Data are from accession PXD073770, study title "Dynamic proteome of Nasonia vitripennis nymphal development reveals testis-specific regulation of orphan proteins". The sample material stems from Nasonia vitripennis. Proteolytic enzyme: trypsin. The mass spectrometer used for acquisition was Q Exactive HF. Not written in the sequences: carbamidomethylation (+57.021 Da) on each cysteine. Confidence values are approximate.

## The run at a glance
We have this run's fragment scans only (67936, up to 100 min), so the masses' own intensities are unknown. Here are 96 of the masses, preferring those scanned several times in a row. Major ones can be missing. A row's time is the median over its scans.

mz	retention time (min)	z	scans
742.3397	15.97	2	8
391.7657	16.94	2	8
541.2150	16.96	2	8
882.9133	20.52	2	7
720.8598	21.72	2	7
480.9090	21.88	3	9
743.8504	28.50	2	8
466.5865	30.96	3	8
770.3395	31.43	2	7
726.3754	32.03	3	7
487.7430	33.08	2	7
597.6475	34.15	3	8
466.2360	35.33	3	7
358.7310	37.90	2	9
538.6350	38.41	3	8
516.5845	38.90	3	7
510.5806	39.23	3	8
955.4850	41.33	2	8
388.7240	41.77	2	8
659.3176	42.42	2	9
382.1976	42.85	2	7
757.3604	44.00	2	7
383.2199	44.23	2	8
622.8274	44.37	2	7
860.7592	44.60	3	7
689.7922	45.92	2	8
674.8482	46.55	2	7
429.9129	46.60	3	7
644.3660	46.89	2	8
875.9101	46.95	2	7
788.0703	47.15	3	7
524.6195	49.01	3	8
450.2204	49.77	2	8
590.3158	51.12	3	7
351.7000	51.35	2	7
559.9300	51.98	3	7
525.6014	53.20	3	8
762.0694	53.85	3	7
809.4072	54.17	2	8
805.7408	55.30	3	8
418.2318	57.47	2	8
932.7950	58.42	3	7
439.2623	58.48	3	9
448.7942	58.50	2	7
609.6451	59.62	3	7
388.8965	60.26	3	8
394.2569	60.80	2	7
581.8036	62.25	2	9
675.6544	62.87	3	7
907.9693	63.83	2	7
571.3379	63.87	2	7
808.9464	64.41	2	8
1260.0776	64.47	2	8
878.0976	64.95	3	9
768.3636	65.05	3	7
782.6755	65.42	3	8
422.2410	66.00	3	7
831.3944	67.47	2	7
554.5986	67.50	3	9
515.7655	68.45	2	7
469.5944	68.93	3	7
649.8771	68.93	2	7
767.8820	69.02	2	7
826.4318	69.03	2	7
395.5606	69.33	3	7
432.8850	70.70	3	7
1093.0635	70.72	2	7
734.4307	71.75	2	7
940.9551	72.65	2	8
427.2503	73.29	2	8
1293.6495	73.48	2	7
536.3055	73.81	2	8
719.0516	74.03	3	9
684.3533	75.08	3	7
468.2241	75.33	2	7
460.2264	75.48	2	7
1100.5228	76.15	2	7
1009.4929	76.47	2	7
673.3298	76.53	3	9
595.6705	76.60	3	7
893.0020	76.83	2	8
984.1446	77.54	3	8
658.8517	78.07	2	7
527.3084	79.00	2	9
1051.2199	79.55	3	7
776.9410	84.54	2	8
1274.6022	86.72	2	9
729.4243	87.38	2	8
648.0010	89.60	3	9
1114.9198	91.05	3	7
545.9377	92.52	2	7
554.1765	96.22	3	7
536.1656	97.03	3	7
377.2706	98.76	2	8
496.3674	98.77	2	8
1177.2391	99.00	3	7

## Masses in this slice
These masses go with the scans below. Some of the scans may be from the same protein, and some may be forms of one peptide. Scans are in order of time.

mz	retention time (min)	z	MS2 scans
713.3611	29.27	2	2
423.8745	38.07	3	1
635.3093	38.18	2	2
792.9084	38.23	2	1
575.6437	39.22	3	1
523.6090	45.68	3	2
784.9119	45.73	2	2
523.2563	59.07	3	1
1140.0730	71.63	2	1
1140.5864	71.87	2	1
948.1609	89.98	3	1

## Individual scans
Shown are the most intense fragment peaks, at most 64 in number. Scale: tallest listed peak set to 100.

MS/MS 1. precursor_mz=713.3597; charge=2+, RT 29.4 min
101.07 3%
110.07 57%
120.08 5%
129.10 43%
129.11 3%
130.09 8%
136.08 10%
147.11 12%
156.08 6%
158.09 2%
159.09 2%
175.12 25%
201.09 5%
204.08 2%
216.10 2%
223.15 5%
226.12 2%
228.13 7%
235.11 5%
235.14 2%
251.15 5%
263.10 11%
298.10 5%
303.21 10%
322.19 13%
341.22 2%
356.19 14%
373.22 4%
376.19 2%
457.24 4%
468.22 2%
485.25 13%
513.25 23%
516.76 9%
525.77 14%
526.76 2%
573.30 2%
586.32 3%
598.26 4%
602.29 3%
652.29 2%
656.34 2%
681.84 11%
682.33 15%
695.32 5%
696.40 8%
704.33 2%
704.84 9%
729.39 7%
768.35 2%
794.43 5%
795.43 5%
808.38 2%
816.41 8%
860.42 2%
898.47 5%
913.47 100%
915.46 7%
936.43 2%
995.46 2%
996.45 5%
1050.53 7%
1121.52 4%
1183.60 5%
Peak assignments: 175.12 is y1 +R; 303.21 is y2 +K; 729.39 is y6; 913.47 is y8 +PS; 457.24 is y8++; 1050.53 is y9 +H; 525.77 is y9++; 263.10 is b2 +DF; 376.19 is b3 +L; 513.25 is b4 +H; 158.09 is y1-NH3; 356.19 is y6-H2O++; 516.76 is y9-H2O++; 573.30 is y10-H2O++; 235.11 is a2; 485.25 is a4; 704.84 is precursor-NH3++; 201.09 is AE internal; 223.15 is LH-CO internal; 251.15 is LH internal; 110.07 is Imm-H; 120.08 is Imm-F; 129.11 is Imm-R
Rank 1: DFLHPSPAEEKR
Match confidence: 99%
From: 40S ribosomal protein S27 (A0A7M7ISK7)

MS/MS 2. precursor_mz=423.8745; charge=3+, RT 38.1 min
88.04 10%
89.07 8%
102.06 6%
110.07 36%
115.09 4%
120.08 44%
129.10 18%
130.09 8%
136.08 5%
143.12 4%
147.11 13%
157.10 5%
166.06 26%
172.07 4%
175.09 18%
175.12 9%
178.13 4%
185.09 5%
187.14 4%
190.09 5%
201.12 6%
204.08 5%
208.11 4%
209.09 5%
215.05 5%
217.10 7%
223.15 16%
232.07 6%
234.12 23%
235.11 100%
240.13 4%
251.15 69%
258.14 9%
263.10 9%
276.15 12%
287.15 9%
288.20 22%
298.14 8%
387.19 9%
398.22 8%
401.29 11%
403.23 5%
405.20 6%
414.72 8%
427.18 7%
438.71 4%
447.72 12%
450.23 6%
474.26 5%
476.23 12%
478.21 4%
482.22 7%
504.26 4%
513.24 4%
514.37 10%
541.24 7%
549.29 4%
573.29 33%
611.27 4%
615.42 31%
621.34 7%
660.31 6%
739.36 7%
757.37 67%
Relative to scan 1, the neutral mass is about 156.10 Da lighter. Recurring here: scan 1's b2 and b4. Moved by the same mass, divided by the ion's charge: scan 1's y2 to 147.11 (y1 here), y6 to 573.29 (y5 here), y8 to 757.37 (y7 here), y9++ to 447.72 (y8++ here).
Peak assignments: 147.11 is y1 +K; 276.15 is y2 +E; 405.20 is y3 +E; 476.23 is y4 +A; 573.29 is y5 +P; 287.15 is y5++; 660.31 is y6 +S; 757.37 is y7 +P; 447.72 is y8++ +H; 504.26 is y9++ +L; 263.10 is b2 +DF; 513.24 is b4 +LH; 129.10 is y1-H2O; 130.09 is y1-NH3; 258.14 is y2-H2O; 387.19 is y3-H2O; 739.36 is y7-H2O; 438.71 is y8-H2O++; 88.04 is a1; 235.11 is a2; 157.10 is PS-CO internal; 185.09 is PS internal; 223.15 is LH-CO internal; 251.15 is LH internal; 298.14 is PAE internal; 427.18 is PAEE internal; 482.22 is PSPAE internal; 611.27 is PSPAEE internal; 102.06 is Imm-E; 110.07 is Imm-H; 120.08 is Imm-F
Rank 1: DFLHPSPAEEK
Match confidence: 99%
From: 40S ribosomal protein S27 (A0A7M7ISK7)

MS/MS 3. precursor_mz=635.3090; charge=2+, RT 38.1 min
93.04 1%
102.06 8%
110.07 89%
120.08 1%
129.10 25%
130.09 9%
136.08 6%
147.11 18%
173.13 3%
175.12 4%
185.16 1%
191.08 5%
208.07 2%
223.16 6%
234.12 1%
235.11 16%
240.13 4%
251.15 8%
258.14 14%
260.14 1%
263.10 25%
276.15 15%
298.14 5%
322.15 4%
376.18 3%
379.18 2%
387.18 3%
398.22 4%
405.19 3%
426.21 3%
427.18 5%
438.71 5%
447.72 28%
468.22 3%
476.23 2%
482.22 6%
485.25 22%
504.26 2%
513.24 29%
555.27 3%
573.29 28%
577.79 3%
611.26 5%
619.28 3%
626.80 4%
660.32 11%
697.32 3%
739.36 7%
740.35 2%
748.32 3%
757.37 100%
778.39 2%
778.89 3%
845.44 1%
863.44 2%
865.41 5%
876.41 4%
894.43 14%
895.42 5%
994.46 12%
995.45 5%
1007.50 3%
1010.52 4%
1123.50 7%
Same neutral mass as scan 2, in a different charge state and at about the same time. Shared peaks include that scan's y2, y3, y4, y5, y6, y7, y8++ and y9++.
Peak assignments: 147.11 is y1 +K; 276.15 is y2 +E; 405.19 is y3 +E; 476.23 is y4 +A; 573.29 is y5 +P; 660.32 is y6 +S; 757.37 is y7 +P; 379.18 is y7++; 894.43 is y8 +H; 447.72 is y8++; 1007.50 is y9 +L; 504.26 is y9++; 577.79 is y10++ +F; 263.10 is b2 +DF; 376.18 is b3 +L; 513.24 is b4 +H; 697.32 is b6 +PS; 865.41 is b8 +PA; 994.46 is b9 +E; 1123.50 is b10 +E; 129.10 is y1-H2O; 130.09 is y1-NH3; 258.14 is y2-H2O; 387.18 is y3-H2O; 555.27 is y5-H2O; 322.15 is y6-NH3++; 739.36 is y7-H2O; 740.35 is y7-NH3; 876.41 is y8-H2O; 438.71 is y8-H2O++; 235.11 is a2; 485.25 is a4; 626.80 is precursor-NH3++; 223.16 is LH-CO internal; 251.15 is LH internal; 298.14 is PAE internal; 398.22 is FLH internal; 427.18 is PAEE internal; 482.22 is PSPAE internal; 611.26 is PSPAEE internal; 102.06 is Imm-E; 110.07 is Imm-H; 120.08 is Imm-F
Rank 1: DFLHPSPAEEK
Match confidence: 99%
From: 40S ribosomal protein S27 (A0A7M7ISK7)

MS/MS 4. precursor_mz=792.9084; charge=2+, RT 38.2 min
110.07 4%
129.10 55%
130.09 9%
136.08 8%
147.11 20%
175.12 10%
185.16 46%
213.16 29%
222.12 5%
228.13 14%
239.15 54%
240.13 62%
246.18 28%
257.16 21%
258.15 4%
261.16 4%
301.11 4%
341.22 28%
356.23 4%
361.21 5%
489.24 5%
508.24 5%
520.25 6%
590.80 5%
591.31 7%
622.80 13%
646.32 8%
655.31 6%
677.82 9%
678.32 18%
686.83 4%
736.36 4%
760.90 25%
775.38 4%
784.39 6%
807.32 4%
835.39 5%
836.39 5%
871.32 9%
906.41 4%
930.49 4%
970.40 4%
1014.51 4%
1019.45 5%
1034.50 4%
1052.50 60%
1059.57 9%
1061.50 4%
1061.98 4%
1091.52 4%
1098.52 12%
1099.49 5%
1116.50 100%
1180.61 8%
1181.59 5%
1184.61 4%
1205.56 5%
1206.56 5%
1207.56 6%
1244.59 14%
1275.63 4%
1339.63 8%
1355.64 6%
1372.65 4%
Peak assignments: 147.11 is y1 +K; 246.18 is y2 +V; 361.21 is y3 +D; 508.24 is y4 +M(ox); 655.31 is y5 +F; 1019.45 is y8 +NSY; 1116.50 is y9 +P; 1244.59 is y10 +K; 622.80 is y10++; 1372.65 is y11 +Q; 686.83 is y11++; 736.36 is y12++ +V; 213.16 is b2 +LV; 341.22 is b3 +Q; 930.49 is b8; 1339.63 is b11 +FM(ox)D; 129.10 is y1-H2O; 130.09 is y1-NH3; 591.31 is y5-CH4SO; 1052.50 is y9-CH4SO; 1099.49 is y9-NH3; 590.80 is y10-CH4SO++; 1355.64 is y11-NH3; 677.82 is y11-H2O++; 678.32 is y11-NH3++; 1059.57 is b9-H2O; 1275.63 is b11-CH4SO; 185.16 is a2; 760.90 is precursor-CH4SO++; 784.39 is precursor-NH3++; 228.13 is VQ internal; 257.16 is QK internal; 356.23 is VQK internal; 136.08 is Imm-Y
Rank 1: LVQKPNSYFM(ox)DVK
Match confidence: 99%
From: 40S ribosomal protein S27 (A0A7M7ISK7)

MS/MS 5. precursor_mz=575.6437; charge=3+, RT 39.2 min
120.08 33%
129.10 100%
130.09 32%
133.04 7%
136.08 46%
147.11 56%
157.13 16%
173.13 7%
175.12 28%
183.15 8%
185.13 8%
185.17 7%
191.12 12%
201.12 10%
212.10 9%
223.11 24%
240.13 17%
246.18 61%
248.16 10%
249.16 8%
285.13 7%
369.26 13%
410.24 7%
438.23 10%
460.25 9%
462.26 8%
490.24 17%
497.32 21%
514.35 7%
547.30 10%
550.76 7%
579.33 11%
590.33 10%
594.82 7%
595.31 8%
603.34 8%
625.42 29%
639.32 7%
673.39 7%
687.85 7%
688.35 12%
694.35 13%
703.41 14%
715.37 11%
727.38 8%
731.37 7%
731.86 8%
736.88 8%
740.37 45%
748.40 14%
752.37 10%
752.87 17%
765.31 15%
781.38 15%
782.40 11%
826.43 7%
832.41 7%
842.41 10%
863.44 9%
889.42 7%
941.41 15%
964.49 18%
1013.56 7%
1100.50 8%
Peak assignments: 147.11 is y1 +K; 246.18 is y2 +V; 639.32 is y5 +FMD; 889.42 is y7 +SY; 1100.50 is y9 +PN; 550.76 is y9++; 369.26 is b3 +RLV; 497.32 is b4 +Q; 249.16 is b4++; 625.42 is b5 +K; 740.37 is b12++; 129.10 is y1-H2O; 130.09 is y1-NH3; 410.24 is b7-NH3++; 731.37 is b12-H2O++; 731.86 is b12-NH3++; 212.10 is PN internal; 120.08 is Imm-F; 136.08 is Imm-Y
Rank 1: RLVQKPNSYFMDVK
Match confidence: 99%
From: 40S ribosomal protein S27 (A0A7M7ISK7)

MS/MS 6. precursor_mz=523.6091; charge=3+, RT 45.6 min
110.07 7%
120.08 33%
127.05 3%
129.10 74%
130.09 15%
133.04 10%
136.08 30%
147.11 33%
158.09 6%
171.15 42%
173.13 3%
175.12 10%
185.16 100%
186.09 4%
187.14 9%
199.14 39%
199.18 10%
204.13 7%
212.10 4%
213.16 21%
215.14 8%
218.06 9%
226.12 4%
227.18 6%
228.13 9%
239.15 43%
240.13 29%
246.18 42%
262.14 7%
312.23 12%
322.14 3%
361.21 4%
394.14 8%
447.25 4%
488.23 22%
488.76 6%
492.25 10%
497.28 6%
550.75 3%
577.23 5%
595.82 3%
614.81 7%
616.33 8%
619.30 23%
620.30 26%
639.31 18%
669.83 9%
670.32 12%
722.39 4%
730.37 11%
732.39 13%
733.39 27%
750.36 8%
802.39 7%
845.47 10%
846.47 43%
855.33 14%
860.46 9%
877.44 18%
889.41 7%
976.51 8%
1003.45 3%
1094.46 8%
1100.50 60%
Against scan 4, this peptide measures about 16.00 Da lighter. Recurring here: scan 4's b2, y1, y2 and y3. Moved by the same mass, divided by the ion's charge: that scan's y4 to 492.25, y5 to 639.31, y8 to 1003.45, y9 to 1100.50, y10++ to 614.81.
Peak assignments: 147.11 is y1 +K; 246.18 is y2 +V; 361.21 is y3 +D; 492.25 is y4 +M; 639.31 is y5 +F; 802.39 is y6 +Y; 889.41 is y7 +S; 1003.45 is y8 +N; 1100.50 is y9 +P; 550.75 is y9++; 614.81 is y10++ +K; 213.16 is b2 +LV; 129.10 is y1-H2O; 130.09 is y1-NH3; 669.83 is y11-H2O++; 670.32 is y11-NH3++; 185.16 is a2; 394.14 is FMD internal; 120.08 is Imm-F; 136.08 is Imm-Y
Rank 1: LVQKPNSYFMDVK
Match confidence: 99%
From: 40S ribosomal protein S27 (A0A7M7ISK7)
Likely co-fragmented peptide: CGYTLVFNKPEDK (3+, m/z 524.26): 218.06 is b2; 262.14 is y2; 488.23 is y4; 616.33 is y5; 730.37 is y6; 877.44 is y7; 976.51 is y8

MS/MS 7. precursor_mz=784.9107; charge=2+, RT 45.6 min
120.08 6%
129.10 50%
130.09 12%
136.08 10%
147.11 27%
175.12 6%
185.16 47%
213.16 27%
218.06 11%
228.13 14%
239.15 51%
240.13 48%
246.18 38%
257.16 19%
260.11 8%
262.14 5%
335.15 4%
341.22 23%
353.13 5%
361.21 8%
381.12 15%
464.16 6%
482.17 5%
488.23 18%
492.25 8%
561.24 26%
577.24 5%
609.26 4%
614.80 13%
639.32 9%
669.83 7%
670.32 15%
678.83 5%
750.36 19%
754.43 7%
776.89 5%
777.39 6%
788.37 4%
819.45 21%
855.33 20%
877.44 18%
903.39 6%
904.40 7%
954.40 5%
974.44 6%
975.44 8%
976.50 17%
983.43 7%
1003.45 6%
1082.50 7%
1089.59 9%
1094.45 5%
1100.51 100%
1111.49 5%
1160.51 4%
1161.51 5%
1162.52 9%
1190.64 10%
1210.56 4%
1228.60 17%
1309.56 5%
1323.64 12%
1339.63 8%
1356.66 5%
The same neutral mass as scan 6, at another charge and at about the same time. Shared peaks include scan 6's y1, y2, y3, y4, y5, y8, y9 and y10++.
Peak assignments: 147.11 is y1 +K; 246.18 is y2 +V; 361.21 is y3 +D; 492.25 is y4 +M; 639.32 is y5 +F; 1003.45 is y8 +NSY; 1100.51 is y9 +P; 1228.60 is y10 +K; 614.80 is y10++; 1356.66 is y11 +Q; 678.83 is y11++; 213.16 is b2 +LV; 341.22 is b3 +Q; 1323.64 is b11; 129.10 is y1-H2O; 130.09 is y1-NH3; 1082.50 is y9-H2O; 1339.63 is y11-NH3; 669.83 is y11-H2O++; 670.32 is y11-NH3++; 185.16 is a2; 228.13 is VQ internal; 257.16 is QK internal; 120.08 is Imm-F; 136.08 is Imm-Y
Rank 1: LVQKPNSYFMDVK
Match confidence: 99%
From: 40S ribosomal protein S27 (A0A7M7ISK7)
Likely co-fragmented peptide: CGYTLVFNKPEDK (2+, m/z 785.88): 218.06 is b2; 262.14 is y2; 381.12 is b3; 482.17 is b4; 488.23 is y4; 877.44 is y7; 976.50 is y8; 1089.59 is y9; 1190.64 is y10

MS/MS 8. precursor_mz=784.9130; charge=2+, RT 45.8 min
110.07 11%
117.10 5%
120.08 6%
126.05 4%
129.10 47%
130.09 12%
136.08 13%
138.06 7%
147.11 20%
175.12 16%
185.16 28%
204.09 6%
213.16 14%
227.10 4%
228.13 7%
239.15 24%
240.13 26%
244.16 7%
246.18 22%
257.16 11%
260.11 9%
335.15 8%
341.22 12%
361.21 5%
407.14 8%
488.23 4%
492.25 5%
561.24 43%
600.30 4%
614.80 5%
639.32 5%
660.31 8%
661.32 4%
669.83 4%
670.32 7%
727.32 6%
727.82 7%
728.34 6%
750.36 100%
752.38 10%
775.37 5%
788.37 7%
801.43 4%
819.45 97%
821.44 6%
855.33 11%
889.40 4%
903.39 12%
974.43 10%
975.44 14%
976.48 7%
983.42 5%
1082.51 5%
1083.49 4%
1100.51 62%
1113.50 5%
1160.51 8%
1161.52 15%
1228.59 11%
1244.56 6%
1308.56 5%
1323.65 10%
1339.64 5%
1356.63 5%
The same precursor as scan 7 and at about the same time. Recurring here: scan 7's y1, y2, y3, y4, y5, y9, y10 and y10++.
Peak assignments: 147.11 is y1 +K; 246.18 is y2 +V; 361.21 is y3 +D; 492.25 is y4 +M; 639.32 is y5 +F; 889.40 is y7 +SY; 1100.51 is y9 +PN; 1228.59 is y10 +K; 614.80 is y10++; 213.16 is b2 +LV; 341.22 is b3 +Q; 1323.65 is b11; 129.10 is y1-H2O; 130.09 is y1-NH3; 1082.51 is y9-H2O; 1339.64 is y11-NH3; 669.83 is y11-H2O++; 670.32 is y11-NH3++; 185.16 is a2; 120.08 is Imm-F; 136.08 is Imm-Y
Rank 1: LVQKPNSYFMDVK
Match confidence: 99%
From: 40S ribosomal protein S27 (A0A7M7ISK7)
Likely co-fragmented peptide: VCM(ox)WADQVPECR (2+, m/z 783.83): 175.12 is y1; 260.11 is b2; 335.15 is y2; 407.14 is b3; 561.24 is y4; 788.37 is y6; 903.39 is y7; 974.43 is y8; 1160.51 is y9

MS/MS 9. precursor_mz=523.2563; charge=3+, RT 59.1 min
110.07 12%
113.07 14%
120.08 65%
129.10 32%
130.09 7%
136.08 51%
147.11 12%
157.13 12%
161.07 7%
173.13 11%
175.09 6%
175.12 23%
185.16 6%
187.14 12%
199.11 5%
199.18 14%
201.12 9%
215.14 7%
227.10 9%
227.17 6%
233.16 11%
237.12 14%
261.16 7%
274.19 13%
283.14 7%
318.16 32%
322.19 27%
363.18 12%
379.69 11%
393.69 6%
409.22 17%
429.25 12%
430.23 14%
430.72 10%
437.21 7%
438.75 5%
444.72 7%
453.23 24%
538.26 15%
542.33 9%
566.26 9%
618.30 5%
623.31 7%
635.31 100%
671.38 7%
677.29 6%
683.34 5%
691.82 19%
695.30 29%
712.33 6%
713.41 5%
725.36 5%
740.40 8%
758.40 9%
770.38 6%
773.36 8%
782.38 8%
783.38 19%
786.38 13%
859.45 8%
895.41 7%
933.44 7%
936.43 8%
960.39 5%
Peak assignments: 175.12 is y1 +R; 409.22 is y3 +FS; 538.26 is y4 +E; 635.31 is y5 +P; 318.16 is y5++; 782.38 is y6 +F; 623.31 is b5; 786.38 is b6 +Y; 393.69 is b6++; 933.44 is b7 +F; 199.11 is PE-CO internal; 227.10 is PE internal; 110.07 is Imm-H; 120.08 is Imm-F; 136.08 is Imm-Y
Rank 1: HKLEDYFPEFSR
Match confidence: 99%
From: Guanine nucleotide-binding protein G(s) subunit alpha (A0A7M7QSN6)
Likely co-fragmented peptide: KAGTAIESIEEDFR (3+, m/z 522.60): 322.19 is y2; 429.25 is b5; 437.21 is y3; 542.33 is b6; 566.26 is y4; 695.30 is y5; 758.40 is b8; 895.41 is y7

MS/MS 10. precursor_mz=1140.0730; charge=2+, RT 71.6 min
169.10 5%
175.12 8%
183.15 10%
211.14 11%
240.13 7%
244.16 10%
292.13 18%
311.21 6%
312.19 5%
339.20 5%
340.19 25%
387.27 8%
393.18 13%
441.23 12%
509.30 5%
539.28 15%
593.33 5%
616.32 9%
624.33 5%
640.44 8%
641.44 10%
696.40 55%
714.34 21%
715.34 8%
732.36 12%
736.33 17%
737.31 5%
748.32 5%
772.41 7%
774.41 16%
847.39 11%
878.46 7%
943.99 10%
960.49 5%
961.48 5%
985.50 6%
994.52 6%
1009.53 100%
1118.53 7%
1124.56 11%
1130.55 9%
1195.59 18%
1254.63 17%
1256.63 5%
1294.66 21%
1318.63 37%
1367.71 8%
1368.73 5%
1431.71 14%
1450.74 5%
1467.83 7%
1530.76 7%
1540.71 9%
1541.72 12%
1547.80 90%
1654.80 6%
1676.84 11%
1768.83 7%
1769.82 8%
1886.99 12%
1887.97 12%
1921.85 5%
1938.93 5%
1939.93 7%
Peak assignments: 175.12 is y1 +R; 387.27 is y3 +VI; 696.40 is y6 +PPD; 1009.53 is y9 +PSE; 1124.56 is y10 +D; 1195.59 is y11 +A; 1294.66 is y12 +V; 1450.74 is y14 +GV; 1547.80 is y15 +P; 774.41 is y15++; 1676.84 is y16 +E; 1886.99 is y18 +PI; 943.99 is y18++; 994.52 is y19++ +T; 292.13 is b2 +YQ; 393.18 is b3 +T; 732.36 is b6 +PIE; 985.50 is b9 +PGV; 714.34 is b6-H2O; 183.15 is PI-CO internal; 211.14 is PI internal; 340.19 is PIE internal; 441.23 is TPIE internal; 539.28 is PGVVAD internal; 593.33 is PIEPGV internal
Rank 1: YQTPIEPGVVADPSEPPDVIR
Match confidence: 90%
From: Guanine nucleotide-binding protein G(s) subunit alpha (A0A7M7QSN6)
Likely co-fragmented peptide: APAVGIDLGTTYSCVGVFQHGK (2+, m/z 1139.07): 169.10 is b2; 240.13 is b3; 339.20 is b4; 509.30 is b6; 616.32 is y5; 624.33 is b7; 772.41 is y7; 1540.71 is y14; 1768.83 is y16; 1938.93 is y18

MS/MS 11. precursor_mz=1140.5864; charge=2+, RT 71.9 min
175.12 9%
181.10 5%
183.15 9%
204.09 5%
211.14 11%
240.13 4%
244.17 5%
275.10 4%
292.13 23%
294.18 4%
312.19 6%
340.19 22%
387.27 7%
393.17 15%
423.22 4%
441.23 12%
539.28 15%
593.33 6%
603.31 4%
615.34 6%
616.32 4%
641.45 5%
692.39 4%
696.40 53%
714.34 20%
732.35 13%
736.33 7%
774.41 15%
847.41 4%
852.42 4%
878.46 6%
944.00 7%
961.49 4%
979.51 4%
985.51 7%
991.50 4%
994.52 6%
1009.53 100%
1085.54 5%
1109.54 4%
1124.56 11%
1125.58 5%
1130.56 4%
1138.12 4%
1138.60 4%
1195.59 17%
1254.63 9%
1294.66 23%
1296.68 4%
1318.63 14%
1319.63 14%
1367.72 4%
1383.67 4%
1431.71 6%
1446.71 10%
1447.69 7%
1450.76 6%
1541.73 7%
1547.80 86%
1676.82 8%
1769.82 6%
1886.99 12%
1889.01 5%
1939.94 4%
Peak assignments: 175.12 is y1 +R; 387.27 is y3 +VI; 696.40 is y6 +PPD; 1009.53 is y9 +PSE; 1124.56 is y10 +D; 1195.59 is y11 +A; 1294.66 is y12 +V; 1450.76 is y14 +GV; 1547.80 is y15 +P; 774.41 is y15++; 1676.82 is y16 +E; 1886.99 is y18 +PI; 944.00 is y18++; 994.52 is y19++ +T; 292.13 is b2 +YQ; 393.17 is b3 +T; 603.31 is b5 +PI; 732.35 is b6 +E; 985.51 is b9 +PGV; 991.50 is y9-H2O; 275.10 is b2-NH3; 714.34 is b6-H2O; 183.15 is PI-CO internal; 211.14 is PI internal; 294.18 is TPI-H2O internal; 312.19 is TPI internal; 340.19 is PIE internal; 441.23 is TPIE internal; 539.28 is PGVVAD internal; 593.33 is PIEPGV internal
Rank 1: YQTPIEPGVVADPSEPPDVIR isolated at M+1
Match confidence: 99%
From: Guanine nucleotide-binding protein G(s) subunit alpha (A0A7M7QSN6)

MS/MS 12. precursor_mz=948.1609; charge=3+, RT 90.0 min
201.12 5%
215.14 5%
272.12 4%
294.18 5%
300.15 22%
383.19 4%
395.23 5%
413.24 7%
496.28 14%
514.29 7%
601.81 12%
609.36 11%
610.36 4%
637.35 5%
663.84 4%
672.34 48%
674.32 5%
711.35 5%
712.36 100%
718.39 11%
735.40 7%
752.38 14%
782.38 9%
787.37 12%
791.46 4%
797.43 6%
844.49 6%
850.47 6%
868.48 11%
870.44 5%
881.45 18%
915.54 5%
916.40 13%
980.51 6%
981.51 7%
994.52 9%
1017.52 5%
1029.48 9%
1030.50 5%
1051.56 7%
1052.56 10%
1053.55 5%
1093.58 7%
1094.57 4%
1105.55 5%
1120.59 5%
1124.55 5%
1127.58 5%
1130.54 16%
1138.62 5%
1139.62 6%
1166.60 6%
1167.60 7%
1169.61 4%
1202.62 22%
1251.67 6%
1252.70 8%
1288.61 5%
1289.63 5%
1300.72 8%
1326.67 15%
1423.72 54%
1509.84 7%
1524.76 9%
Peak assignments: 672.34 is y6; 787.37 is y7 +D; 1130.54 is y10 +TLE; 1326.67 is y12 +PV; 663.84 is y12++; 1423.72 is y13 +P; 712.36 is y13++; 1524.76 is y14 +T; 300.15 is b3 +DAI; 413.24 is b4 +L; 514.29 is b5 +T; 1017.52 is b10; 395.23 is b4-H2O; 496.28 is b5-H2O; 609.36 is b6-H2O; 797.43 is b8-H2O; 868.48 is b9-H2O; 201.12 is VT internal; 215.14 is LT internal; 294.18 is PPV internal; 637.35 is PPVTLE internal
Rank 1: DAILTITSAMSTLTPPVTLEDPANQSR
Match confidence: 90%
From: Guanine nucleotide-binding protein G(s) subunit alpha (A0A7M7QSN6)
Likely co-fragmented peptide: FKELQFFTGESMDIDGLVALMEYR (3+, m/z 947.13): 711.35 is y5; 782.38 is y6; 881.45 is y7; 1051.56 is y9

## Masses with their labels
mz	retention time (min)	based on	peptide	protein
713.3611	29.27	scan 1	DFLHPSPAEEKR	40S ribosomal protein S27 (A0A7M7ISK7)
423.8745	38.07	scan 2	DFLHPSPAEEK	40S ribosomal protein S27 (A0A7M7ISK7)
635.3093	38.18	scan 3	DFLHPSPAEEK	40S ribosomal protein S27 (A0A7M7ISK7)
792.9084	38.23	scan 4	LVQKPNSYFM(ox)DVK	40S ribosomal protein S27 (A0A7M7ISK7)
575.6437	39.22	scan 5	RLVQKPNSYFMDVK	40S ribosomal protein S27 (A0A7M7ISK7)
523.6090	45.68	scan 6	LVQKPNSYFMDVK	40S ribosomal protein S27 (A0A7M7ISK7)
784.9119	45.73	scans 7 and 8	LVQKPNSYFMDVK	40S ribosomal protein S27 (A0A7M7ISK7)
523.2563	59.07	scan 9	HKLEDYFPEFSR	Guanine nucleotide-binding protein G(s) subunit alpha (A0A7M7QSN6)
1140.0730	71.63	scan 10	YQTPIEPGVVADPSEPPDVIR	Guanine nucleotide-binding protein G(s) subunit alpha (A0A7M7QSN6)
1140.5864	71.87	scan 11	YQTPIEPGVVADPSEPPDVIR isolated at M+1	Guanine nucleotide-binding protein G(s) subunit alpha (A0A7M7QSN6)
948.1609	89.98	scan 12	DAILTITSAMSTLTPPVTLEDPANQSR	Guanine nucleotide-binding protein G(s) subunit alpha (A0A7M7QSN6)

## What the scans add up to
- Scans 1, 2, 3, 4, 5, 6, 7 and 8: 4 peptides of 40S ribosomal protein S27 (A0A7M7ISK7). These scans cover residues 6-17 and 23-36 of its 85 residues.
- Scans 9, 10, 11 and 12: 3 peptides of Guanine nucleotide-binding protein G(s) subunit alpha (A0A7M7QSN6). These scans cover residues 86-112 and 291-323 of its 381 residues.